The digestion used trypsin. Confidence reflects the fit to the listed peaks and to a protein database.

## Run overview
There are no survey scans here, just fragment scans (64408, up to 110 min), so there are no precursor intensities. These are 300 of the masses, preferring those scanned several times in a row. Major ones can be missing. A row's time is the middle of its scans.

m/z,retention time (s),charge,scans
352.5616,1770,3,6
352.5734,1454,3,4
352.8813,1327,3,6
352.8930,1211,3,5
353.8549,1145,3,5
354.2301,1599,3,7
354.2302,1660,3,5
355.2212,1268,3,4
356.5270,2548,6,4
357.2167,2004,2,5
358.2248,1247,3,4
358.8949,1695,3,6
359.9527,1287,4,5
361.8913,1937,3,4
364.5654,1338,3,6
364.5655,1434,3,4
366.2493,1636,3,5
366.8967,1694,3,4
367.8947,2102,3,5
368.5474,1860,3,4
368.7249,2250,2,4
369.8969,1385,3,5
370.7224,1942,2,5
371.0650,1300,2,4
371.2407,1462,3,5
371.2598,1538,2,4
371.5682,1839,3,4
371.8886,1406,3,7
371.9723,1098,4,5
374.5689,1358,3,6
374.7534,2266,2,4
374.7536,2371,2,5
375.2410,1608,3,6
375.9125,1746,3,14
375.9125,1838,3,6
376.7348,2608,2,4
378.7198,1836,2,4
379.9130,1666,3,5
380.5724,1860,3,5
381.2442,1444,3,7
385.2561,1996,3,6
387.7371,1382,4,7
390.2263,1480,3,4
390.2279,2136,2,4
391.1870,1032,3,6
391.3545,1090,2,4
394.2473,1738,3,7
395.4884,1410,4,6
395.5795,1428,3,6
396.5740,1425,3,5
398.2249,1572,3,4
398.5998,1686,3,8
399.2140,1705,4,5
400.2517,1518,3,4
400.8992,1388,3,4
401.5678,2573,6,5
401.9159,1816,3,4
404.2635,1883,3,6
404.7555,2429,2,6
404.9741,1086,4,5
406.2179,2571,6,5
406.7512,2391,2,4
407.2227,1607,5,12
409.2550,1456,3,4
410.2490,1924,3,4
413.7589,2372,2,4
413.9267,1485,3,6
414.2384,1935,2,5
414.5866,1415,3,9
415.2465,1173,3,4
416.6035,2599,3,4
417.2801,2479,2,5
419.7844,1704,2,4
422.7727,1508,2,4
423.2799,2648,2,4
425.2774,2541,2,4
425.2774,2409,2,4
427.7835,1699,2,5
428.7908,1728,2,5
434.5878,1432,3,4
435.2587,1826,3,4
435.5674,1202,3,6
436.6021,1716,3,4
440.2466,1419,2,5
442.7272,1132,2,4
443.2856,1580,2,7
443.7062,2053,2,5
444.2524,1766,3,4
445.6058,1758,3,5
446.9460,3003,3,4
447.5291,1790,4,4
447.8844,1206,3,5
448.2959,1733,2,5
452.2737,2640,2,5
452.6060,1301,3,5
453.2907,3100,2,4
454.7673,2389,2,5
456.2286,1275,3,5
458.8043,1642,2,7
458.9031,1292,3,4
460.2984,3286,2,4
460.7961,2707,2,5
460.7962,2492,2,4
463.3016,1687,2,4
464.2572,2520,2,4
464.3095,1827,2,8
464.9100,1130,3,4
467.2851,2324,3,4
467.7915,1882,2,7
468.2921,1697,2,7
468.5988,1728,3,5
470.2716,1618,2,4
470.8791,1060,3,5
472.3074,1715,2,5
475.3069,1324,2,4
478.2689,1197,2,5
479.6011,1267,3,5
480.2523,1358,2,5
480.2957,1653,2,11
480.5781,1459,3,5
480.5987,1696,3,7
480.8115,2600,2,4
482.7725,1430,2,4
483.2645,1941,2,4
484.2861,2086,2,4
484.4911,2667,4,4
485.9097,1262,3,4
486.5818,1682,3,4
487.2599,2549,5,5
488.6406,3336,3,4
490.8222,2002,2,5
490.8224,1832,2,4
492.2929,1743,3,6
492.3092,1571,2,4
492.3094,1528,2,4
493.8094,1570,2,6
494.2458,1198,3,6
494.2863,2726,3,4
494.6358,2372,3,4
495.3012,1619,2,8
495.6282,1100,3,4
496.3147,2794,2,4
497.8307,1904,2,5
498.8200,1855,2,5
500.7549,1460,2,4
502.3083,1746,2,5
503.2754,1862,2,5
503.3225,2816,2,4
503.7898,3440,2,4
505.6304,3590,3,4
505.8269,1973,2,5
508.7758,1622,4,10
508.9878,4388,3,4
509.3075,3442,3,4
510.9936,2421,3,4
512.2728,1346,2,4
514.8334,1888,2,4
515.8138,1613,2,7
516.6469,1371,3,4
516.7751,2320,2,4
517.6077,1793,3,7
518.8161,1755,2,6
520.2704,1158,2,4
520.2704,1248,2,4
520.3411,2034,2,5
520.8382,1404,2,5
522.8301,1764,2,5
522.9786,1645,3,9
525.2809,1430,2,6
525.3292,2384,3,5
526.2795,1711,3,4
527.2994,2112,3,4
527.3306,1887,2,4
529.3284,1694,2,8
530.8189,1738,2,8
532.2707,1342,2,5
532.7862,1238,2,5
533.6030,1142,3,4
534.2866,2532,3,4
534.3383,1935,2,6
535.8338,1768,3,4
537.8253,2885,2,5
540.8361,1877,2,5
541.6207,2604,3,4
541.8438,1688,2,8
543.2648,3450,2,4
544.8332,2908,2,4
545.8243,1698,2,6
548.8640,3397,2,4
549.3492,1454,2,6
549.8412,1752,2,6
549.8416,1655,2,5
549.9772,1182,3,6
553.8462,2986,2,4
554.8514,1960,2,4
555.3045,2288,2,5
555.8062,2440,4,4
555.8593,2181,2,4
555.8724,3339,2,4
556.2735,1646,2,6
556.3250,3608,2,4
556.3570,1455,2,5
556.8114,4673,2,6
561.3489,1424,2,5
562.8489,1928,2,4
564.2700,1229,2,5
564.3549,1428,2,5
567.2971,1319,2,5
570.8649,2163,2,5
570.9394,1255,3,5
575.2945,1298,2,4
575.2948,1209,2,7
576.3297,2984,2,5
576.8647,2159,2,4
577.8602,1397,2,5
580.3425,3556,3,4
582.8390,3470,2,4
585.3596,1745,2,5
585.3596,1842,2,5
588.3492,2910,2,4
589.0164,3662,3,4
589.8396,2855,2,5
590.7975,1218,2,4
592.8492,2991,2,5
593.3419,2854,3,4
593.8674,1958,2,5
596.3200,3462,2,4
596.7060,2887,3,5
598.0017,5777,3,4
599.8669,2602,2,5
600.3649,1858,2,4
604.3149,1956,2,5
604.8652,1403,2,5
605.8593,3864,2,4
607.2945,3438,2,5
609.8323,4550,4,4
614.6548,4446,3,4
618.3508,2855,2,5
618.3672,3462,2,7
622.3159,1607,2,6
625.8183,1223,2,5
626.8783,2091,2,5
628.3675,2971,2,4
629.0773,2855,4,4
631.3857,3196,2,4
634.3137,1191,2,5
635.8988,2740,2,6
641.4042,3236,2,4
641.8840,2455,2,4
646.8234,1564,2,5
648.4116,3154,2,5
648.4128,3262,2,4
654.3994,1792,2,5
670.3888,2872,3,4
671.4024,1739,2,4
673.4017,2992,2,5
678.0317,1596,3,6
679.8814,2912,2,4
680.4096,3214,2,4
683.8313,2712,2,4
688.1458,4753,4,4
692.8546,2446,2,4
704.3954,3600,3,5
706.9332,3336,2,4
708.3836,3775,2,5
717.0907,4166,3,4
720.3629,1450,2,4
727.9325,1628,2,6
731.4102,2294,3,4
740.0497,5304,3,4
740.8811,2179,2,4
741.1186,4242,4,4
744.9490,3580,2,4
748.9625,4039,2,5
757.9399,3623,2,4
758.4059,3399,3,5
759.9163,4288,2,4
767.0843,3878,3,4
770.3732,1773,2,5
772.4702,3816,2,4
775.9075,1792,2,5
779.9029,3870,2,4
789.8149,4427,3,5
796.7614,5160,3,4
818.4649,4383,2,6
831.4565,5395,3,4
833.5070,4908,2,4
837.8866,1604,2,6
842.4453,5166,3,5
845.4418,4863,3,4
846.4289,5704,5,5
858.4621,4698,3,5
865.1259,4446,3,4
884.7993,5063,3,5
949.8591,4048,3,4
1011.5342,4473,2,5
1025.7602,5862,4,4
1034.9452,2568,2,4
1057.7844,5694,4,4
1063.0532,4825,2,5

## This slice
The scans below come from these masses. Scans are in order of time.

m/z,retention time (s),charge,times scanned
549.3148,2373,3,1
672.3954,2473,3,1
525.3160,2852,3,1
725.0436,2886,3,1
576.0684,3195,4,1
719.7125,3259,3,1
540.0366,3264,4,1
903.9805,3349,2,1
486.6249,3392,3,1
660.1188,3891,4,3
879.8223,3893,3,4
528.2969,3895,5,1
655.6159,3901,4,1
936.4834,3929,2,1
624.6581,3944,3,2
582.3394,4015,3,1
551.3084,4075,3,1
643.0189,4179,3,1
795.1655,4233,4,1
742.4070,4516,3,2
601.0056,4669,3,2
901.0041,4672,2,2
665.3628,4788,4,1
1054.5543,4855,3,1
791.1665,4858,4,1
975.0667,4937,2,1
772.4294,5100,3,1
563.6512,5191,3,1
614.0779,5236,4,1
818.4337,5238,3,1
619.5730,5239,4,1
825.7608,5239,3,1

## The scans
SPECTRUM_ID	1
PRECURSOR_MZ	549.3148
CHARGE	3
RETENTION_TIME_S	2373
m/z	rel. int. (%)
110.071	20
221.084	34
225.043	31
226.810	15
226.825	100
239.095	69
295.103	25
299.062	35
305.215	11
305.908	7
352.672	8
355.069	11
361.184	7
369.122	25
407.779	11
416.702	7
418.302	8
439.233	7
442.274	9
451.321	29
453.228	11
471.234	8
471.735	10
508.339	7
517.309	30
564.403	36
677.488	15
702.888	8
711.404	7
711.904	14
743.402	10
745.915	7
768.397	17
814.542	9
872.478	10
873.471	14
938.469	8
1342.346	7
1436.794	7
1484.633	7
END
Candidates, best first:
#1 [TMTpro]-HDM[Oxidation]QHLLK[TMTpro]: 99%
Fragment assignments:
m/z 564.403: y2
m/z 451.321: y1
m/z 110.071: imm H
m/z 768.397: b4-CH4SO
m/z 677.488: y3
m/z 407.779: y4(2+)
m/z 305.215: tag ion
m/z 442.274: b1
m/z 814.542: y4
m/z 352.672: b3(2+)
m/z 416.702: b4(2+)

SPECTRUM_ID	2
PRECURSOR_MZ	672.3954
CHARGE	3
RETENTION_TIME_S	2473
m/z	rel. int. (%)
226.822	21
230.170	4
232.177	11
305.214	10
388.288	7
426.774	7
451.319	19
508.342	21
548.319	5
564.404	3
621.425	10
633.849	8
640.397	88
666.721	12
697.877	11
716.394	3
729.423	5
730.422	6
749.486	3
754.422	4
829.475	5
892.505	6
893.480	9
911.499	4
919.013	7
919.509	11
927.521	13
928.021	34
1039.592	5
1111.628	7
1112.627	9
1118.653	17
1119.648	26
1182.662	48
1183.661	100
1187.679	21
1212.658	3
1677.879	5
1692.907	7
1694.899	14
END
Candidates, best first:
#1 [TMTpro]-K[TMTpro]DENGNQIGK[TMTpro]: 99%
Fragment assignments:
m/z 508.342: y2
m/z 451.319: y1
m/z 666.721: precursor-NH3(3+)
m/z 697.877: b7(2+)
m/z 305.214: tag ion
m/z 621.425: y3
m/z 633.849: b6(2+)
m/z 426.774: b2(2+)
m/z 548.319: b4(2+)
m/z 754.422: b8(2+)
m/z 749.486: y4

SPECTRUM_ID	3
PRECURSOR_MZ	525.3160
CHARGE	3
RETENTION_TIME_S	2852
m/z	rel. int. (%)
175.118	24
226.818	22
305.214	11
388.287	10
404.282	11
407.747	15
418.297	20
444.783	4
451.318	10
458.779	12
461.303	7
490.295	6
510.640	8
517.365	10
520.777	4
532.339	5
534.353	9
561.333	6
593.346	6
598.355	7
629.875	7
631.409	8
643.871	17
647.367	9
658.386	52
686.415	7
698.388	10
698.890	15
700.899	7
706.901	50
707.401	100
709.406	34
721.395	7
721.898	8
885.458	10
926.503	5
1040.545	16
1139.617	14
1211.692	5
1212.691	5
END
Candidates, best first:
#1 [TMTpro]-LVNERPATTLR: 99%
Fragment assignments:
m/z 658.386: y6
m/z 175.118: y1
m/z 418.297: b1
m/z 643.871: b9(2+)
m/z 1040.545: y9-NH3
m/z 407.747: y7(2+)
m/z 1139.617: y10-NH3
m/z 458.779: b5(2+)
m/z 305.214: tag ion
m/z 517.365: b2
m/z 631.409: b3
m/z 490.295: y4
m/z 593.346: b8(2+)
m/z 561.333: y5
m/z 926.503: y8-NH3
m/z 520.777: y9-NH3(2+)

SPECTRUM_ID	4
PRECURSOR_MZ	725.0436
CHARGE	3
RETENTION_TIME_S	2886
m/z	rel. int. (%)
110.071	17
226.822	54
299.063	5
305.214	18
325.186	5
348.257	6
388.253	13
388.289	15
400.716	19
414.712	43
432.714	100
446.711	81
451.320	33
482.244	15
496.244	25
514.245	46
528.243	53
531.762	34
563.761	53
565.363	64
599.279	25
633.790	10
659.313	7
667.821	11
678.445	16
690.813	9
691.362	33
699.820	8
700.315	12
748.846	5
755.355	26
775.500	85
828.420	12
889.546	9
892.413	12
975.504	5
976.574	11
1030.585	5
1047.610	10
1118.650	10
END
Candidates, best first:
#1 [TMTpro]-STM[Oxidation]DHYAASNPLNK[TMTpro]: 99%
Fragment assignments:
m/z 775.500: y4
m/z 446.711: b5(2+)
m/z 565.363: y2
m/z 528.243: b6(2+)
m/z 563.761: b7(2+)
m/z 451.320: y1
m/z 691.362: b4-CH4SO
m/z 755.355: b4
m/z 599.279: b8(2+)
m/z 305.214: tag ion
m/z 110.071: imm H
m/z 678.445: y3
m/z 388.253: y4(2+)
m/z 892.413: b5
m/z 828.420: b5-CH4SO
m/z 700.315: b10(2+) iso1
m/z 976.574: y6
m/z 1118.650: y8
m/z 1047.610: y7
m/z 633.790: b9-H2O(2+)
m/z 889.546: y5
m/z 690.813: b10-H2O(2+)
m/z 699.820: b10(2+)
m/z 1030.585: y7-NH3
m/z 325.186: internal NPL

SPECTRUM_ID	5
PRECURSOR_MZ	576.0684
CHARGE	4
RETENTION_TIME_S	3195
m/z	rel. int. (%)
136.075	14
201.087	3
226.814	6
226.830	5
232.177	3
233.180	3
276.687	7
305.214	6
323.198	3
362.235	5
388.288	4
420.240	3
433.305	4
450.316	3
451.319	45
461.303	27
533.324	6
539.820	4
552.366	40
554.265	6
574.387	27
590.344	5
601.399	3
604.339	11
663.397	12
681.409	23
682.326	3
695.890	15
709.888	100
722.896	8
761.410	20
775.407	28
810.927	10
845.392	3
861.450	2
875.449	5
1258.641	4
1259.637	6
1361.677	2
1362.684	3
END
Candidates, best first:
#1 [TMTpro]-GVIYQGREPNMAETK[TMTpro]: 99%
Fragment assignments:
m/z 709.888: b10(2+)
m/z 451.319: y1
m/z 552.366: y2
m/z 775.407: b11(2+)
m/z 574.387: b3
m/z 461.303: b2
m/z 681.409: y3
m/z 136.075: imm Y
m/z 663.397: y3-H2O
m/z 604.339: b8(2+)
m/z 810.927: b12(2+)
m/z 276.687: y2(2+)
m/z 305.214: tag ion
m/z 362.235: b1
m/z 875.449: b13(2+)
m/z 539.820: b7(2+)
m/z 433.305: a2
m/z 201.087: internal AE

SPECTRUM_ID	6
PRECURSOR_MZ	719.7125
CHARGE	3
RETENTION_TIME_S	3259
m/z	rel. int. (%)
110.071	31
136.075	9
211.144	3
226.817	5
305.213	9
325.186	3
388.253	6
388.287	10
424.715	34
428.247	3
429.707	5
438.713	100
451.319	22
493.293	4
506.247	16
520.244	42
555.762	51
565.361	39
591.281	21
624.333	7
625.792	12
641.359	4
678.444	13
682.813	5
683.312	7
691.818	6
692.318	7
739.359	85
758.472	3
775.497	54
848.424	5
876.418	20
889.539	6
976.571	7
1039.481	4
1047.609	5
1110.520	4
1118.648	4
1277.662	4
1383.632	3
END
Compared with scan 4, this peptide measures about 15.99 Da lighter. Shared peaks include scan 4's y2, y3, y4, y4(2+), y5, y6, y7 and y8. Moved by the same mass, divided by the ion's charge: that scan's b4 to 739.359, b5 to 876.418, b5(2+) to 438.713, b6(2+) to 520.244, b7(2+) to 555.762.
Candidates, best first:
#1 [TMTpro]-STMDHYAASNPLNK[TMTpro]: 99%
Fragment assignments:
m/z 438.713: b5(2+)
m/z 739.359: b4
m/z 775.497: y4
m/z 555.762: b7(2+)
m/z 520.244: b6(2+)
m/z 565.361: y2
m/z 110.071: imm H
m/z 451.319: y1
m/z 591.281: b8(2+)
m/z 876.418: b5
m/z 678.444: y3
m/z 625.792: b9-H2O(2+)
m/z 136.075: imm Y
m/z 305.213: tag ion
m/z 624.333: b3
m/z 692.318: b10(2+) iso1
m/z 976.571: y6
m/z 683.312: b10-H2O(2+) iso1
m/z 889.539: y5
m/z 388.253: y4(2+)
m/z 691.818: b10(2+)
m/z 682.813: b10-H2O(2+)
m/z 848.424: a5
m/z 1047.609: y7
m/z 429.707: b5-H2O(2+)
m/z 493.293: b2
m/z 641.359: y9(2+)
m/z 1039.481: b6
m/z 1110.520: b7
m/z 1118.648: y8
m/z 758.472: y4-NH3
m/z 325.186: internal NPL
m/z 211.144: internal PL

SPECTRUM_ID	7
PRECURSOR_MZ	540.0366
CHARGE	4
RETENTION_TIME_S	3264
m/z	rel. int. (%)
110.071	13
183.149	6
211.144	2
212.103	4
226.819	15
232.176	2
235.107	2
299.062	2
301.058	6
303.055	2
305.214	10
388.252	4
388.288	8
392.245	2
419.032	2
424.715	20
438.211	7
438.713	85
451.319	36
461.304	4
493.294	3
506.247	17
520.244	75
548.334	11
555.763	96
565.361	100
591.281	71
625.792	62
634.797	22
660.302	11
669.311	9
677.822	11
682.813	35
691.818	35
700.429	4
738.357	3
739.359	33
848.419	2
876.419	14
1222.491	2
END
The same neutral mass as scan 6, at another charge and at about the same time. Recurring here: scan 6's b5(2+), b6(2+), b7(2+), b8(2+), b10(2+), y1, y2 and y4(2+).
Candidates, best first:
#1 [TMTpro]-STMDHYAASNPLNK[TMTpro]: 99%
Fragment assignments:
m/z 565.361: y2
m/z 555.763: b7(2+)
m/z 438.713: b5(2+)
m/z 520.244: b6(2+)
m/z 591.281: b8(2+)
m/z 625.792: b9-H2O(2+)
m/z 451.319: y1
m/z 691.818: b10(2+)
m/z 682.813: b10-H2O(2+)
m/z 739.359: b4
m/z 634.797: b9(2+)
m/z 876.419: b5
m/z 110.071: imm H
m/z 548.334: y2-NH3
m/z 305.214: tag ion
m/z 183.149: internal PL-CO
m/z 388.252: y4(2+)
m/z 212.103: internal NP
m/z 493.294: b2
m/z 848.419: a5
m/z 235.107: internal YA
m/z 211.144: internal PL
m/z 392.245: b1

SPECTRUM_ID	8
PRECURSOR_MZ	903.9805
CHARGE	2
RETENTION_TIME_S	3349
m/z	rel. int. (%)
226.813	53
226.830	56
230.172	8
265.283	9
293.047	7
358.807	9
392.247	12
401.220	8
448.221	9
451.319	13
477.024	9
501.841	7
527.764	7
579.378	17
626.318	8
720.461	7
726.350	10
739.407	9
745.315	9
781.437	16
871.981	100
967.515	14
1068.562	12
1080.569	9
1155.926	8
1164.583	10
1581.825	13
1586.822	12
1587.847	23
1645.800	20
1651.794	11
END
Candidates, best first:
#1 [TMTpro]-SSM[Oxidation]ITWSDQK[TMTpro]: 99%
Fragment assignments:
m/z 871.981: precursor-CH4SO(2+)
m/z 579.378: y2
m/z 781.437: y4
m/z 967.515: y5
m/z 451.319: y1
m/z 1068.562: y6
m/z 392.247: b1
m/z 1164.583: b8-CH4SO
m/z 739.407: b4
m/z 626.318: b3

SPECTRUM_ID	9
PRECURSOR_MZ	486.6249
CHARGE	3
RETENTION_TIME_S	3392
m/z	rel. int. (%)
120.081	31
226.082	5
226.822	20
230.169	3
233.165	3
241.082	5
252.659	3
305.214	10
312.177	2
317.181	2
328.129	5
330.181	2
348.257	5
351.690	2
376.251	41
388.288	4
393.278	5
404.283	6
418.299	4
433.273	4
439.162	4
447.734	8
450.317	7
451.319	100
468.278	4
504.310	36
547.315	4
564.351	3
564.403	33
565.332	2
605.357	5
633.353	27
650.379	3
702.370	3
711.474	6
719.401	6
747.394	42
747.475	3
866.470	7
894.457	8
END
Candidates, best first:
#1 [TMTpro]-AQENFIK[TMTpro]: 99%
Fragment assignments:
m/z 451.319: y1
m/z 747.394: b4
m/z 376.251: b1
m/z 504.310: b2
m/z 564.403: y2
m/z 120.081: imm F
m/z 633.353: b3
m/z 305.214: tag ion
m/z 894.457: b5
m/z 866.470: a5
m/z 711.474: y3
m/z 719.401: a4
m/z 605.357: a3
m/z 348.257: a1

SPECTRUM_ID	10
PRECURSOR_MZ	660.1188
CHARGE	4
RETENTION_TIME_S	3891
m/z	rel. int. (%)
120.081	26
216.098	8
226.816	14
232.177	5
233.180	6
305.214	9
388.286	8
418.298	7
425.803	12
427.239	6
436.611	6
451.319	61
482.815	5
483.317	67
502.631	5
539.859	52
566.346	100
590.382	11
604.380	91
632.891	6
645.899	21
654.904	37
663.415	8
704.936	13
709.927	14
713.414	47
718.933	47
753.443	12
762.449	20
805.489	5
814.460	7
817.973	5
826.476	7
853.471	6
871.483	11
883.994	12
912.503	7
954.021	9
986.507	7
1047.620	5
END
Candidates, best first:
#1 [TMTpro]-LK[TMTpro]DLETQSQDGTFDK[TMTpro]: 99%
Fragment assignments:
m/z 566.346: y2
m/z 604.380: b5(2+)
m/z 483.317: b3(2+)
m/z 451.319: y1
m/z 539.859: b4(2+)
m/z 718.933: b7(2+)
m/z 713.414: y3
m/z 654.904: b6(2+)
m/z 120.081: imm F
m/z 645.899: b6-H2O(2+)
m/z 762.449: b8(2+)
m/z 709.927: b7-H2O(2+)
m/z 425.803: b2(2+)
m/z 753.443: b8-H2O(2+)
m/z 883.994: b10(2+)
m/z 871.483: y5
m/z 305.214: tag ion
m/z 954.021: b12-H2O(2+)
m/z 216.098: internal QS
m/z 418.298: b1
m/z 912.503: b11(2+)
m/z 814.460: y4
m/z 986.507: y6
m/z 826.476: b9(2+)
m/z 853.471: y5-H2O
m/z 427.239: y5-H2O(2+)
m/z 817.973: b9-NH3(2+)

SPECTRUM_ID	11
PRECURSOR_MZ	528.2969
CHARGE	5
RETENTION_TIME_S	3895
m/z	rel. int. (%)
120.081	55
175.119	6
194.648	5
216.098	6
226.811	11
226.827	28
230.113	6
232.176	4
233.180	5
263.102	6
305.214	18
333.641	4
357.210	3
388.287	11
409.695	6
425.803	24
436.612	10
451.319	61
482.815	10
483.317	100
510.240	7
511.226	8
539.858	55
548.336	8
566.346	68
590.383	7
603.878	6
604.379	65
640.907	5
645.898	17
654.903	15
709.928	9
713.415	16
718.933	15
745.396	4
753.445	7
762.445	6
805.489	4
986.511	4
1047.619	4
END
The same neutral mass as scan 10, at another charge and at about the same time. Recurring here: that scan's b5(2+), b6(2+), b7(2+), b8(2+), y1, y2, y3 and y6.
Candidates, best first:
#1 [TMTpro]-LK[TMTpro]DLETQSQDGTFDK[TMTpro]: 99%
Fragment assignments:
m/z 483.317: b3(2+)
m/z 566.346: y2
m/z 604.379: b5(2+)
m/z 451.319: y1
m/z 539.858: b4(2+)
m/z 120.081: imm F
m/z 425.803: b2(2+)
m/z 305.214: tag ion
m/z 645.898: b6-H2O(2+)
m/z 713.415: y3
m/z 718.933: b7(2+)
m/z 654.903: b6(2+)
m/z 709.928: b7-H2O(2+)
m/z 548.336: y2-H2O
m/z 753.445: b8-H2O(2+)
m/z 216.098: internal QS
m/z 762.445: b8(2+)
m/z 263.102: internal FD
m/z 230.113: internal TQ
m/z 986.511: y6
m/z 357.210: y3(2+)

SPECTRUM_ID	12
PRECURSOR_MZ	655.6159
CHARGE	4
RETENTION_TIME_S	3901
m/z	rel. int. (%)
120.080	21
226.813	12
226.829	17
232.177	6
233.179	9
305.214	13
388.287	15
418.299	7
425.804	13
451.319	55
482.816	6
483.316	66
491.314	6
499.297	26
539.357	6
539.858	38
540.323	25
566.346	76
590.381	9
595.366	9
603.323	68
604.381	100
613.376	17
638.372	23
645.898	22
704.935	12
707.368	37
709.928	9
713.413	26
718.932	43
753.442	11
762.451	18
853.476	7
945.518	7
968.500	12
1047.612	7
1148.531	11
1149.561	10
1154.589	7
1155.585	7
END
Candidates, best first:
#1 [TMTpro]-LK[TMTpro]DLETQSQDGT[Dehydrated]FDK[TMTpro]: 40%
#2 [TMTpro]-LK[TMTpro]DLET[Dehydrated]QSQDGTFDK[TMTpro]: 25%
#3 [TMTpro]-LK[TMTpro]DLETQSQD[Dehydrated]GTFDK[TMTpro]: 15%
These differ only in where the modification sits.
Fragment assignments, taking the likeliest candidate:
m/z 604.381: b5(2+)
m/z 566.346: y2
m/z 483.316: b3(2+)
m/z 451.319: y1
m/z 718.932: b7(2+)
m/z 539.858: b4(2+)
m/z 713.413: y3
m/z 645.898: b6-H2O(2+)
m/z 120.080: imm F
m/z 762.451: b8(2+)
m/z 305.214: tag ion
m/z 425.804: b2(2+)
m/z 968.500: y6
m/z 753.442: b8-H2O(2+)
m/z 709.928: b7-H2O(2+)
m/z 418.299: b1
m/z 853.476: y5

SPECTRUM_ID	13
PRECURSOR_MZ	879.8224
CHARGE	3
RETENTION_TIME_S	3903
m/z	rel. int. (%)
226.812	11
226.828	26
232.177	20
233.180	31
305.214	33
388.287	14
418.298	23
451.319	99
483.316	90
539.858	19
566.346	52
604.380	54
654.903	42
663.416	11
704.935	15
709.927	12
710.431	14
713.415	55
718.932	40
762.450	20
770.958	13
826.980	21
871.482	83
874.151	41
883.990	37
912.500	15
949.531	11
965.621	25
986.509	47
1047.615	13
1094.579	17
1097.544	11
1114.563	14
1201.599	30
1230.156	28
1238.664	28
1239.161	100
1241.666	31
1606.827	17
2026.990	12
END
The same neutral mass as scan 10, at another charge and at about the same time. The peaks in common include that scan's b8(2+), b10(2+), b11(2+), y1, y2, y3, y5 and y6.
Candidates, best first:
#1 [TMTpro]-LK[TMTpro]DLETQSQDGTFDK[TMTpro]: 99%
Fragment assignments:
m/z 451.319: y1
m/z 483.316: b3(2+)
m/z 871.482: y5
m/z 713.415: y3
m/z 604.380: b5(2+)
m/z 566.346: y2
m/z 986.509: y6
m/z 654.903: b6(2+)
m/z 874.151: precursor-NH3(3+)
m/z 718.932: b7(2+)
m/z 883.990: b10(2+)
m/z 305.214: tag ion
m/z 1201.599: y8
m/z 965.621: b3
m/z 418.298: b1
m/z 762.450: b8(2+)
m/z 539.858: b4(2+)
m/z 912.500: b11(2+)
m/z 1114.563: y7
m/z 710.431: b7-H2O(2+) iso1
m/z 709.927: b7-H2O(2+)
m/z 1097.544: y7-NH3

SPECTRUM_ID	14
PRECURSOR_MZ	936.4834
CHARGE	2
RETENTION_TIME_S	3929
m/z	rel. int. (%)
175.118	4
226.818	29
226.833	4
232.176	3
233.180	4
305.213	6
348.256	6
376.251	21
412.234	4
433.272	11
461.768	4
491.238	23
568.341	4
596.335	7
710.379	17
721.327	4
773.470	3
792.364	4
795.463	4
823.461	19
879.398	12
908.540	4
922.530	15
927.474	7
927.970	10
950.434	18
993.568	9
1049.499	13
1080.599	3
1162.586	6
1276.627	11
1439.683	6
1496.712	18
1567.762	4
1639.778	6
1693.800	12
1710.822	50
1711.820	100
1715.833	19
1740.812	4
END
Candidates, best first:
#1 [TMTpro]-AGYNLVASATEGQMR: 99%
Fragment assignments:
m/z 491.238: y4
m/z 376.251: b1
m/z 823.461: b5
m/z 950.434: y9
m/z 1496.712: y14
m/z 710.379: b4
m/z 922.530: b6
m/z 1049.499: y10
m/z 879.398: y8
m/z 433.272: b2
m/z 1276.627: y12
m/z 927.970: precursor-NH3(2+)
m/z 993.568: b7
m/z 927.474: precursor-H2O(2+)
m/z 596.335: b3
m/z 1162.586: y11
m/z 348.256: a1
m/z 305.213: tag ion
m/z 1439.683: y13
m/z 175.118: y1
m/z 568.341: a3
m/z 792.364: y7
m/z 795.463: a5
m/z 721.327: y6
m/z 1080.599: b8

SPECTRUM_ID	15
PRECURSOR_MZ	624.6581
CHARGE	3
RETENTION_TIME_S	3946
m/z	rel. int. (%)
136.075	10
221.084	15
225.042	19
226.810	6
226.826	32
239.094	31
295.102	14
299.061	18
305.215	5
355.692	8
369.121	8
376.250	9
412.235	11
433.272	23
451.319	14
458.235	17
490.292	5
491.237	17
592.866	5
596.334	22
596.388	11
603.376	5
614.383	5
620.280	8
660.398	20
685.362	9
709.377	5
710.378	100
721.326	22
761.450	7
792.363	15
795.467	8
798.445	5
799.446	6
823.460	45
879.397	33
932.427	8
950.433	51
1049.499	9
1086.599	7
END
Same neutral mass as scan 14, at another charge and at about the same time. Recurring here: scan 14's b4, b5, y4, y6, y7, y8, y9 and y10.
Candidates, best first:
#1 [TMTpro]-AGYNLVASATEGQMR: 99%
Fragment assignments:
m/z 710.378: b4
m/z 950.433: y9
m/z 823.460: b5
m/z 879.397: y8
m/z 433.272: b2
m/z 721.326: y6
m/z 596.334: b3
m/z 491.237: y4
m/z 792.363: y7
m/z 136.075: imm Y
m/z 1049.499: y10
m/z 376.250: b1
m/z 620.280: y5
m/z 795.467: a5
m/z 932.427: y9-H2O
m/z 305.215: tag ion
Probably mixed in: [TMTpro]-QGLGLNGQINIPEGR (3+), giving y4 458.235, b2 490.292, b3 603.376, b4 660.398, y6 685.362, y7 798.445

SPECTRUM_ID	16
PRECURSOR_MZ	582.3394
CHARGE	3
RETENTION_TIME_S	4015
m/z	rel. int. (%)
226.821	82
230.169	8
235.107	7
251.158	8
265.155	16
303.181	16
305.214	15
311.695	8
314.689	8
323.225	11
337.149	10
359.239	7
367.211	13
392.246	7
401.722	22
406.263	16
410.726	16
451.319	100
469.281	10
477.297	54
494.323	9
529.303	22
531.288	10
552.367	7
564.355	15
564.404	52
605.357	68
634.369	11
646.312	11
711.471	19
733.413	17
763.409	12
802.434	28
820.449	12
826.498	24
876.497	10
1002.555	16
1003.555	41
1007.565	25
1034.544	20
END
Candidates, best first:
#1 [TMTpro]-TAQQSVDFLK[TMTpro]: 99%
Fragment assignments:
m/z 451.319: y1
m/z 605.357: b3
m/z 477.297: b2
m/z 564.404: y2
m/z 802.434: b5-H2O
m/z 826.498: y4
m/z 1034.544: b7
m/z 711.471: y3
m/z 733.413: b4
m/z 406.263: b1
m/z 305.214: tag ion
m/z 820.449: b5

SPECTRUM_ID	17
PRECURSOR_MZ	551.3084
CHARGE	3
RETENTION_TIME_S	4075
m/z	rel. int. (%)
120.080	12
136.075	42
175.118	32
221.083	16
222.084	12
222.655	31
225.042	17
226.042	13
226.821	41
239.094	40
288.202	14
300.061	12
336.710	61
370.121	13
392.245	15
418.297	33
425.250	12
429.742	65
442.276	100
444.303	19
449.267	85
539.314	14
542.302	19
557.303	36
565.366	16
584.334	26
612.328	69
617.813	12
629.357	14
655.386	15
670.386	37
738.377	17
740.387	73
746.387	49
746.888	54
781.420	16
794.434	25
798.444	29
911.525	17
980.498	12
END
Candidates, best first:
#1 [TMTpro]-LFNDADIDRIR: 95%
Fragment assignments:
m/z 429.742: y7(2+)
m/z 336.710: y5(2+)
m/z 418.297: b1
m/z 175.118: y1
m/z 222.655: y3(2+)
m/z 794.434: b4
m/z 444.303: y3
m/z 542.302: y4-NH3
m/z 565.366: b2
m/z 655.386: y5-NH3
m/z 288.202: y2
m/z 617.813: y10(2+)
m/z 120.080: imm F
m/z 980.498: b6

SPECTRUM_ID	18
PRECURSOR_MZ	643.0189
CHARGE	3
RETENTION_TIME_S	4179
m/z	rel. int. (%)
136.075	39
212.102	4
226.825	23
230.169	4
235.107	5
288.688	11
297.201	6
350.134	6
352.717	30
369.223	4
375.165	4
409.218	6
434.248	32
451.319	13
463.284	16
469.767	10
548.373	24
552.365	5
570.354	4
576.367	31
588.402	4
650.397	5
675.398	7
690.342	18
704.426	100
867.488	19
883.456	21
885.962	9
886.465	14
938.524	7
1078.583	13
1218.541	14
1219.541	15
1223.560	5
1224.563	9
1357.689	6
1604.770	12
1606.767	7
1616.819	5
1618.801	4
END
Candidates, best first:
#1 [TMTpro]-LEQYYQIDPK[TMTpro] and a sodium ion in place of a proton (+21.982 Da), position not fixed by the fragments: 40%
Fragment assignments:
m/z 136.075: imm Y
m/z 548.373: y2
m/z 451.319: y1
m/z 675.398: b3

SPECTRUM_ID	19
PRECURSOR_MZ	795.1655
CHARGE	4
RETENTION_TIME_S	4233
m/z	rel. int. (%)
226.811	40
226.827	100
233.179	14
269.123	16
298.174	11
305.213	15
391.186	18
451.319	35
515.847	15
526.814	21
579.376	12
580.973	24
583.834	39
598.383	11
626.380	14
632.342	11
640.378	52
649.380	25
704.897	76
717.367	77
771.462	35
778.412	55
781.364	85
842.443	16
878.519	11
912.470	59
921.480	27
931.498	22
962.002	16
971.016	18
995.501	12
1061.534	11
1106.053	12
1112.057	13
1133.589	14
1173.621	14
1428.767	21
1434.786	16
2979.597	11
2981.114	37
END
Candidates, best first:
#1 [TMTpro]-AK[TMTpro]EDNIEM[Oxidation]QGTVLETLPNTM[Oxidation]FR: 90%
Fragment assignments:
m/z 781.364: y6
m/z 717.367: y6-CH4SO
m/z 704.897: b7(2+)
m/z 912.470: b11-H2O(2+)
m/z 778.412: b8(2+)
m/z 640.378: b6(2+)
m/z 583.834: b5(2+)
m/z 921.480: b11(2+)
m/z 931.498: y8-CH4SO
m/z 526.814: b4(2+)
m/z 391.186: y6(2+)
m/z 971.016: b12(2+)
m/z 962.002: b12-H2O(2+)
m/z 842.443: b9(2+)
m/z 305.213: tag ion
m/z 1173.621: y10-CH4SO
m/z 1133.589: b15-H2O(2+)
m/z 995.501: y8

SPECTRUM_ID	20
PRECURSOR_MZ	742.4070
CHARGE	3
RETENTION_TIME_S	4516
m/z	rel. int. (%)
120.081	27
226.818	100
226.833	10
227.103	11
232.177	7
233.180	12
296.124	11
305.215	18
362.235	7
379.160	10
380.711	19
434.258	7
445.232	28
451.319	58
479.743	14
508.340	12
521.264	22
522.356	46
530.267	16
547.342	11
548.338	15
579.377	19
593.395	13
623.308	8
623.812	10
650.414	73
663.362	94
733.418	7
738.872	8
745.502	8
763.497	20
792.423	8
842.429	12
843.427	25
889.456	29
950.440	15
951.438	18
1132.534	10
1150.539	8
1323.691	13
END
Candidates, best first:
#1 [TMTpro]-GSVN[Deamidated]PEC[Carbamidomethyl]TLAQLGAAK[TMTpro]: 99%
Fragment assignments:
m/z 663.362: b4
m/z 650.414: y4
m/z 451.319: y1
m/z 522.356: y2
m/z 889.456: b6
m/z 763.497: y5
m/z 305.215: tag ion
m/z 548.338: b3
m/z 593.395: y3
m/z 227.103: internal PE
m/z 1132.534: b8-H2O
m/z 1150.539: b8
m/z 362.235: b1

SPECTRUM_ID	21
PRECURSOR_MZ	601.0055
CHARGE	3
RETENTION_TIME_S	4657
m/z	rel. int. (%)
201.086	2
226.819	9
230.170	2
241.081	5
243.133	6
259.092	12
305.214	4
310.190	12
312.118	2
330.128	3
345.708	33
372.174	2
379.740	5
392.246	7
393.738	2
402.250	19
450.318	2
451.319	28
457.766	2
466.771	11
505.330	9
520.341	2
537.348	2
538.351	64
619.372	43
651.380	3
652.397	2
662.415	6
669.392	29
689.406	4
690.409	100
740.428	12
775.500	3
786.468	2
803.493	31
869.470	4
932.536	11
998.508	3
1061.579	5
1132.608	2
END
Candidates, best first:
#1 [TMTpro]-SINALEEAMSK[TMTpro]: 99%
Fragment assignments:
m/z 690.409: b4
m/z 538.351: y2
m/z 619.372: b3
m/z 803.493: b5
m/z 669.392: y3
m/z 451.319: y1
m/z 259.092: internal EE
m/z 740.428: y4
m/z 932.536: b6
m/z 505.330: b2
m/z 392.246: b1
m/z 662.415: a4
m/z 243.133: internal LE
m/z 241.081: internal EE-H2O
m/z 1061.579: b7
m/z 869.470: y5
m/z 305.214: tag ion
m/z 775.500: a5
m/z 998.508: y6
m/z 330.128: internal EEA
m/z 651.380: y3-H2O
m/z 372.174: internal LEE
m/z 1132.608: b8
m/z 312.118: internal EEA-H2O
m/z 786.468: b5-NH3
m/z 520.341: y2-H2O
m/z 201.086: internal EA

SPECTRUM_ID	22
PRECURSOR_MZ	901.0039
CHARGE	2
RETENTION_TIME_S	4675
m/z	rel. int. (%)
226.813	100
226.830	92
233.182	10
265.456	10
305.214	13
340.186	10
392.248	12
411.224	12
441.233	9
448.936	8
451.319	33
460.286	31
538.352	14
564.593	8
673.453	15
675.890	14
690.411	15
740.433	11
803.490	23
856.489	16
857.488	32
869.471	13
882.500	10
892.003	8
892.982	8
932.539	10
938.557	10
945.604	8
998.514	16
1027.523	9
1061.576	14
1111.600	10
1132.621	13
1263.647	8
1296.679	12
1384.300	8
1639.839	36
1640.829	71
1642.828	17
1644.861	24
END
Same neutral mass as scan 21, at another charge and at about the same time. The peaks in common include that scan's b6, b7, b8, y1, y2, y4, y5 and y6.
Candidates, best first:
#1 [TMTpro]-SINALEEAMSK[TMTpro]: 99%
Fragment assignments:
m/z 451.319: y1
m/z 803.490: b5
m/z 998.514: y6
m/z 690.411: b4
m/z 1061.576: b7
m/z 538.352: y2
m/z 1132.621: b8
m/z 869.471: y5
m/z 305.214: tag ion
m/z 1296.679: y9
m/z 392.248: b1
m/z 740.433: y4
m/z 932.539: b6
m/z 1111.600: y7
m/z 1263.647: b9
m/z 892.003: precursor-H2O(2+)

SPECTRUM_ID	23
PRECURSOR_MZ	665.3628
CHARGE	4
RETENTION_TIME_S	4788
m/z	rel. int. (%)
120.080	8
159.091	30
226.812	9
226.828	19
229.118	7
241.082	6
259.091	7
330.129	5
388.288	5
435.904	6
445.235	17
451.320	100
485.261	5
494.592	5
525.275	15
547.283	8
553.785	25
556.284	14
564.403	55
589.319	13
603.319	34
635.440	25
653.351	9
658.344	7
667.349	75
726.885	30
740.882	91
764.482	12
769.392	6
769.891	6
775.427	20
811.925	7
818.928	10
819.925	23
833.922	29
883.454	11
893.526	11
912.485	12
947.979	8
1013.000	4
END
Candidates, best first:
#1 [TMTpro]-NIQDHHGVQFWVEEALK[TMTpro]: 99%
Fragment assignments:
m/z 451.320: y1
m/z 740.882: b10(2+)
m/z 667.349: b9(2+)
m/z 564.403: y2
m/z 603.319: b8(2+)
m/z 159.091: imm W
m/z 833.922: b11(2+)
m/z 553.785: b7(2+)
m/z 635.440: y3
m/z 775.427: b4
m/z 445.235: b9(3+)
m/z 525.275: b6(2+)
m/z 556.284: b11(3+)
m/z 764.482: y4
m/z 912.485: b5
m/z 883.454: b12(2+)
m/z 893.526: y5
m/z 947.979: b13(2+)
m/z 120.080: imm F
m/z 658.344: b9-H2O(2+)
m/z 259.091: internal EE
m/z 229.118: internal VE
m/z 241.082: internal EE-H2O
m/z 330.129: internal EEA

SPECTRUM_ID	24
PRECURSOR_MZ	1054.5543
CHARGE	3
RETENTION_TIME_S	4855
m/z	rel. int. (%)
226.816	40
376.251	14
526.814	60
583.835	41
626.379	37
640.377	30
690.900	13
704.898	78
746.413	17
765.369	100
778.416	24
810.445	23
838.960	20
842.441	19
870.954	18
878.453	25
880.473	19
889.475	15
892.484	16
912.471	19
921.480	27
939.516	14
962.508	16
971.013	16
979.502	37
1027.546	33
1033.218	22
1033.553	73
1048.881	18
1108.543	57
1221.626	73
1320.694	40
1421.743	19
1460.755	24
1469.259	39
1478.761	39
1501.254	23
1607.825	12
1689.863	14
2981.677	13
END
Against scan 19, this peptide measures about 15.99 Da lighter. Shared peaks include that scan's b4(2+), b5(2+), b6(2+), b7(2+), b8(2+), b9(2+), b11(2+) and b12(2+). Shifted by that mass: scan 19's y6 to 765.369, y8 to 979.502.
Candidates, best first:
#1 [TMTpro]-AK[TMTpro]EDNIEM[Oxidation]QGTVLETLPNTMFR: 99%
Fragment assignments:
m/z 765.369: y6
m/z 704.898: b7(2+)
m/z 1221.626: y10
m/z 1033.553: precursor-CH4SO(3+) iso1
m/z 526.814: b4(2+)
m/z 1108.543: y9
m/z 583.835: b5(2+)
m/z 1320.694: y11
m/z 1478.761: y13
m/z 979.502: y8
m/z 1027.546: b13(2+)
m/z 640.377: b6(2+)
m/z 921.480: b11(2+)
m/z 878.453: y7
m/z 1460.755: y13-H2O
m/z 778.416: b8(2+)
m/z 1033.218: precursor-CH4SO(3+)
m/z 1421.743: y12
m/z 912.471: b11-H2O(2+)
m/z 842.441: b9(2+)
m/z 870.954: b10(2+)
m/z 1048.881: precursor-NH3(3+)
m/z 962.508: b12-NH3(2+)
m/z 971.013: b12(2+)
m/z 1689.863: y15-CH4SO
m/z 376.251: b1

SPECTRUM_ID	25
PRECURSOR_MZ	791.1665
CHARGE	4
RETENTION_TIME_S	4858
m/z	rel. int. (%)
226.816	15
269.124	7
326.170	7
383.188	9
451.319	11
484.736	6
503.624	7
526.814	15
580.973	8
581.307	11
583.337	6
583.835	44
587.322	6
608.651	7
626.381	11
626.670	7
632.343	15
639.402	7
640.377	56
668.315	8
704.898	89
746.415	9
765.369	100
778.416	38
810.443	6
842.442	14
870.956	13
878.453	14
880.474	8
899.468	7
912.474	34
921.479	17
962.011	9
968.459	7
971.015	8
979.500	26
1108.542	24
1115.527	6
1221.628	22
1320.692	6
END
The same neutral mass as scan 24, in a different charge state and at about the same time. Recurring here: that scan's b11(2+), b12(2+), y6, y7, y8, y9, y10 and y11.
Candidates, best first:
#1 [TMTpro]-AK[TMTpro]EDNIEM[Oxidation]QGTVLETLPNTMFR: 99%
Fragment assignments:
m/z 765.369: y6
m/z 704.898: b7(2+)
m/z 640.377: b6(2+)
m/z 583.835: b5(2+)
m/z 778.416: b8(2+)
m/z 912.474: b11-H2O(2+)
m/z 979.500: y8
m/z 1108.542: y9
m/z 1221.628: y10
m/z 921.479: b11(2+)
m/z 526.814: b4(2+)
m/z 878.453: y7
m/z 842.442: b9(2+)
m/z 870.956: b10(2+)
m/z 383.188: y6(2+)
m/z 962.011: b12-H2O(2+)
m/z 971.015: b12(2+)
m/z 668.315: y5
m/z 269.124: y4-NH3(2+)
m/z 1320.692: y11

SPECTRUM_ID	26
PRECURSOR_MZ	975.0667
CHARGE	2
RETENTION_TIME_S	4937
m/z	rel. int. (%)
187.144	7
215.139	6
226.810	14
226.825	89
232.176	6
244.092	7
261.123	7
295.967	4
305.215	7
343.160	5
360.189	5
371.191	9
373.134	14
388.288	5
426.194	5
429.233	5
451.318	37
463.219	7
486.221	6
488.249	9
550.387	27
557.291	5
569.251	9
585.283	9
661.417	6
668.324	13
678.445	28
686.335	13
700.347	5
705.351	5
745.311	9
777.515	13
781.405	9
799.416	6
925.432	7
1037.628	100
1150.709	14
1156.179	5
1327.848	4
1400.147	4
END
Candidates, best first:
#1 TIVDQELLPYVQVK[TMTpro]: 99%
Fragment assignments:
m/z 1037.628: y6
m/z 451.318: y1
m/z 678.445: y3
m/z 550.387: y2
m/z 373.134: internal DQE
m/z 1150.709: y7
m/z 777.515: y4
m/z 668.324: b6-H2O
m/z 686.335: b6
m/z 371.191: internal QEL
m/z 488.249: internal PYVQ
m/z 781.405: b7-H2O
m/z 187.144: a2
m/z 244.092: internal DQ
m/z 305.215: tag ion
m/z 261.123: internal PY
m/z 486.221: internal DQEL
m/z 215.139: b2
m/z 661.417: y3-NH3
m/z 799.416: b7
m/z 557.291: b5
m/z 360.189: internal PYV
m/z 429.233: b4
m/z 343.160: internal VDQ

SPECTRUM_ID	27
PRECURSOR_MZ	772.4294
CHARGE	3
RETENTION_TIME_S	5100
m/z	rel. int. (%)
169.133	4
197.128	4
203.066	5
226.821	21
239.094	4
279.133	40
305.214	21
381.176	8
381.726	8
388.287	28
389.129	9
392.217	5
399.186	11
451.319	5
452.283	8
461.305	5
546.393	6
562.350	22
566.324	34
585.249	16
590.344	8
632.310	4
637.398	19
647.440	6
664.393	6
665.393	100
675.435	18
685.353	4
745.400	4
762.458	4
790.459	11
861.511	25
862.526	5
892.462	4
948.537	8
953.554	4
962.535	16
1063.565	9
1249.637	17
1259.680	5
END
Candidates, best first:
#1 [TMTpro]-FNVPVSDADIEK[TMTpro]LPY: 99%
Fragment assignments:
m/z 665.393: b3
m/z 279.133: y2
m/z 566.324: b2
m/z 861.511: b5
m/z 562.350: internal EK[TMTpro]
m/z 305.214: tag ion
m/z 637.398: a3
m/z 675.435: internal IEK[TMTpro]
m/z 1249.637: b9
m/z 585.249: internal PVSDAD
m/z 962.535: b12(2+)
m/z 399.186: internal PVSD
m/z 790.459: internal DIEK[TMTpro]
m/z 1063.565: b7
m/z 389.129: internal SDAD
m/z 948.537: b6
m/z 452.283: b1
m/z 546.393: internal K[TMTpro]L
m/z 392.217: y3
m/z 203.066: internal SD
m/z 953.554: y5
m/z 169.133: internal VP-CO
m/z 197.128: internal VP

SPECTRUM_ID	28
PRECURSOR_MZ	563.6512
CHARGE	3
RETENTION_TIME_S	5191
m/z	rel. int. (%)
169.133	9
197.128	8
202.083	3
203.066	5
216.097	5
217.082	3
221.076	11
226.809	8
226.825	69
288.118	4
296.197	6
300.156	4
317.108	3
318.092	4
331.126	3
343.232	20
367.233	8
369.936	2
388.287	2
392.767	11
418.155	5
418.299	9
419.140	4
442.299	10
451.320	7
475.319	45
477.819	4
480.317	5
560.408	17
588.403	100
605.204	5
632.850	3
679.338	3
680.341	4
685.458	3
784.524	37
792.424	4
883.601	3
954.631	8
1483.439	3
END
Candidates, best first:
#1 [TMTpro]-LGIPVVAIADTNSD: 99%
Fragment assignments:
m/z 588.403: b3
m/z 475.319: b2
m/z 784.524: b5
m/z 560.408: a3
m/z 221.076: y2
m/z 418.299: b1
m/z 169.133: internal PV-CO
m/z 367.233: internal GIPV
m/z 954.631: b7
m/z 197.128: internal PV
m/z 296.197: internal PVV
m/z 203.066: y2-H2O
m/z 216.097: internal TN
m/z 480.317: internal PVVAI
m/z 418.155: y4-H2O
m/z 605.204: y6-NH3
m/z 419.140: y4-NH3
m/z 318.092: y3-NH3
m/z 288.118: internal ADT
m/z 300.156: internal IAD
m/z 685.458: b4
m/z 883.601: b6
m/z 217.082: internal DT
m/z 331.126: internal DTN
m/z 317.108: y3-H2O
m/z 202.083: internal NS

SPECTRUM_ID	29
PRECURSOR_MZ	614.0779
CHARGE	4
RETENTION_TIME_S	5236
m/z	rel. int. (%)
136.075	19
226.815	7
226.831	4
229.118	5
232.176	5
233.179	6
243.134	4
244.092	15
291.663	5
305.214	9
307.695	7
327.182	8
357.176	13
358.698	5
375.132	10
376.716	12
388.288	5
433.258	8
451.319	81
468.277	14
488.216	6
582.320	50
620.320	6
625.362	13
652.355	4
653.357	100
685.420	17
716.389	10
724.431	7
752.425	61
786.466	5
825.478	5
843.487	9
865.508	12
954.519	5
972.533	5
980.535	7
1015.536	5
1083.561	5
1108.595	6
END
Candidates, best first:
#1 [TMTpro]-YNAVIDQMLEEGTAYK[TMTpro]: 99%
Fragment assignments:
m/z 653.357: b3
m/z 451.319: y1
m/z 752.425: b4
m/z 582.320: b2
m/z 136.075: imm Y
m/z 685.420: y3
m/z 244.092: internal DQ
m/z 468.277: b1
m/z 625.362: a3
m/z 357.176: internal IDQ
m/z 865.508: b5
m/z 375.132: internal DQM
m/z 843.487: y5
m/z 305.214: tag ion
m/z 307.695: y2(2+)
m/z 724.431: a4
m/z 980.535: b6
m/z 488.216: internal IDQM
m/z 1108.595: b7
m/z 972.533: y6
m/z 229.118: internal ID
m/z 825.478: y5-H2O
m/z 786.466: y4
m/z 954.519: y6-H2O
m/z 1083.561: y7-H2O
m/z 243.134: internal LE

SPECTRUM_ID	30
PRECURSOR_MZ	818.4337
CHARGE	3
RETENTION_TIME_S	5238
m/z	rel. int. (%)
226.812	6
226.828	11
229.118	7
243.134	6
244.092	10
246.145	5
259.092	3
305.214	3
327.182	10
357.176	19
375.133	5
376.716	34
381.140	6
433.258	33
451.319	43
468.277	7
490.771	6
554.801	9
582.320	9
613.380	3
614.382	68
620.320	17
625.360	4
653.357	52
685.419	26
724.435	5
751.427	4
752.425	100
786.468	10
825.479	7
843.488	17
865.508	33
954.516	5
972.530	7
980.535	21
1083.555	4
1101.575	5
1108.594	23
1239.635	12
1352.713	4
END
Same neutral mass as scan 29, in a different charge state and at about the same time. Recurring here: scan 29's b5, b6, b7, y1, y3, y4, y5 and y6.
Candidates, best first:
#1 [TMTpro]-YNAVIDQMLEEGTAYK[TMTpro]: 99%
Fragment assignments:
m/z 752.425: b4
m/z 614.382: y2
m/z 653.357: b3
m/z 451.319: y1
m/z 865.508: b5
m/z 685.419: y3
m/z 1108.594: b7
m/z 980.535: b6
m/z 357.176: internal IDQ
m/z 843.488: y5
m/z 1239.635: b8
m/z 786.468: y4
m/z 244.092: internal DQ
m/z 582.320: b2
m/z 972.530: y6
m/z 825.479: y5-H2O
m/z 468.277: b1
m/z 229.118: internal ID
m/z 243.134: internal LE
m/z 724.435: a4
m/z 1101.575: y7
m/z 375.133: internal DQM
m/z 954.516: y6-H2O
m/z 1352.713: b9
m/z 625.360: a3
m/z 1083.555: y7-H2O
m/z 259.092: internal EE
m/z 305.214: tag ion

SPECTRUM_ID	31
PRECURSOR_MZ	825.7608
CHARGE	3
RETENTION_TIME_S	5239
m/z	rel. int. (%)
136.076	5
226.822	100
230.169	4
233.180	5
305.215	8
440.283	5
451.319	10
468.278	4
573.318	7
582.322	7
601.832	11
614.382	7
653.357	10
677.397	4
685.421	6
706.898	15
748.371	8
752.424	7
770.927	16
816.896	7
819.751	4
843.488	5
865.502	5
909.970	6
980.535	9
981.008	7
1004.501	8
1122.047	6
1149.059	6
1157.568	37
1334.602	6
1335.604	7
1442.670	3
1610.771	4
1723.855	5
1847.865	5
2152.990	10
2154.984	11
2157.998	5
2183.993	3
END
Against scan 29, this peptide measures about 21.98 Da heavier. Shared peaks include scan 29's b2, b3, b4, b5, b6, y1, y3 and y5.
Candidates, best first:
#1 [TMTpro]-YNAVIDQMLEEGTAYK[TMTpro] with a sodium ion in place of a proton (+21.982 Da) (unlocalised): 90%
Fragment assignments:
m/z 451.319: y1
m/z 653.357: b3
m/z 980.535: b6
m/z 305.215: tag ion
m/z 1004.501: y15(2+)
m/z 748.371: y10(2+)
m/z 752.424: b4
m/z 582.322: b2
m/z 614.382: y2
m/z 685.421: y3
m/z 440.283: a1
m/z 136.076: imm Y
m/z 865.502: b5
m/z 843.488: y5
m/z 1723.855: y12
m/z 468.278: b1
m/z 1610.771: y11
m/z 819.751: precursor-H2O(3+)

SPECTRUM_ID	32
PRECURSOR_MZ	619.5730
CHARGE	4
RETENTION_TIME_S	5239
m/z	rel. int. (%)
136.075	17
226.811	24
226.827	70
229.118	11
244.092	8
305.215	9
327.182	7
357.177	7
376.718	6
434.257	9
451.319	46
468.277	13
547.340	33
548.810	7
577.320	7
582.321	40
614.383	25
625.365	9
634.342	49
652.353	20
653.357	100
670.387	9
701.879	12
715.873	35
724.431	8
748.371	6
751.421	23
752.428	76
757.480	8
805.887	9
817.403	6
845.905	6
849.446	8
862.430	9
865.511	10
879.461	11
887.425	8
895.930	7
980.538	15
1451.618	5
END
Same neutral mass as scan 31, at another charge and at about the same time. Shared peaks include that scan's b2, b3, b4, b5, b6, y1, y2 and y10(2+).
Candidates, best first:
#1 [TMTpro]-YNAVIDQMLEEGTAYK[TMTpro] and a sodium ion in place of a proton (+21.982 Da), position not fixed by the fragments: 90%
Fragment assignments:
m/z 653.357: b3
m/z 752.428: b4
m/z 451.319: y1
m/z 582.321: b2
m/z 614.383: y2
m/z 136.075: imm Y
m/z 980.538: b6
m/z 468.277: b1
m/z 229.118: internal ID
m/z 865.511: b5
m/z 805.887: y11(2+)
m/z 862.430: y12(2+)
m/z 305.215: tag ion
m/z 625.365: a3
m/z 724.431: a4
m/z 244.092: internal DQ
m/z 357.177: internal IDQ
m/z 748.371: y10(2+)

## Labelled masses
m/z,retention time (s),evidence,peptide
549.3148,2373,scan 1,[TMTpro]-HDM[Oxidation]QHLLK[TMTpro]
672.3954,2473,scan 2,[TMTpro]-K[TMTpro]DENGNQIGK[TMTpro]
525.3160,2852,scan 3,[TMTpro]-LVNERPATTLR
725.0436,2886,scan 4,[TMTpro]-STM[Oxidation]DHYAASNPLNK[TMTpro]
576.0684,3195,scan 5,[TMTpro]-GVIYQGREPNMAETK[TMTpro]
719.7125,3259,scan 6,[TMTpro]-STMDHYAASNPLNK[TMTpro]
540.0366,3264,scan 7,[TMTpro]-STMDHYAASNPLNK[TMTpro]
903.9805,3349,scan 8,[TMTpro]-SSM[Oxidation]ITWSDQK[TMTpro]
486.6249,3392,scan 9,[TMTpro]-AQENFIK[TMTpro]
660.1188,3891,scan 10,[TMTpro]-LK[TMTpro]DLETQSQDGTFDK[TMTpro]
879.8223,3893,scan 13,[TMTpro]-LK[TMTpro]DLETQSQDGTFDK[TMTpro]
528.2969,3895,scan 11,[TMTpro]-LK[TMTpro]DLETQSQDGTFDK[TMTpro]
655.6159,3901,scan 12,[TMTpro]-LK[TMTpro]DLETQSQDGT[Dehydrated]FDK[TMTpro] (site uncertain)
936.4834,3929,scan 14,[TMTpro]-AGYNLVASATEGQMR
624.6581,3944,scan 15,[TMTpro]-AGYNLVASATEGQMR
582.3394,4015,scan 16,[TMTpro]-TAQQSVDFLK[TMTpro]
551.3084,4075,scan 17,[TMTpro]-LFNDADIDRIR
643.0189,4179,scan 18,[TMTpro]-LEQYYQIDPK[TMTpro] with a sodium ion in place of a proton (+21.982 Da); the site is not settled (only a guess)
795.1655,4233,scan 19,[TMTpro]-AK[TMTpro]EDNIEM[Oxidation]QGTVLETLPNTM[Oxidation]FR
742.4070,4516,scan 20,[TMTpro]-GSVN[Deamidated]PEC[Carbamidomethyl]TLAQLGAAK[TMTpro]
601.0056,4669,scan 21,[TMTpro]-SINALEEAMSK[TMTpro]
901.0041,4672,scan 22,[TMTpro]-SINALEEAMSK[TMTpro]
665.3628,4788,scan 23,[TMTpro]-NIQDHHGVQFWVEEALK[TMTpro]
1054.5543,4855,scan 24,[TMTpro]-AK[TMTpro]EDNIEM[Oxidation]QGTVLETLPNTMFR
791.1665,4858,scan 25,[TMTpro]-AK[TMTpro]EDNIEM[Oxidation]QGTVLETLPNTMFR
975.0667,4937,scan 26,TIVDQELLPYVQVK[TMTpro]
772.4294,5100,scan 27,[TMTpro]-FNVPVSDADIEK[TMTpro]LPY
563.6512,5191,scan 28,[TMTpro]-LGIPVVAIADTNSD
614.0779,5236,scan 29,[TMTpro]-YNAVIDQMLEEGTAYK[TMTpro]
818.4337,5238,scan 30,[TMTpro]-YNAVIDQMLEEGTAYK[TMTpro]
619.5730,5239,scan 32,"[TMTpro]-YNAVIDQMLEEGTAYK[TMTpro] plus a sodium ion in place of a proton (+21.982 Da), site not determined"
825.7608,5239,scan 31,[TMTpro]-YNAVIDQMLEEGTAYK[TMTpro] with a sodium ion in place of a proton (+21.982 Da); the site is not settled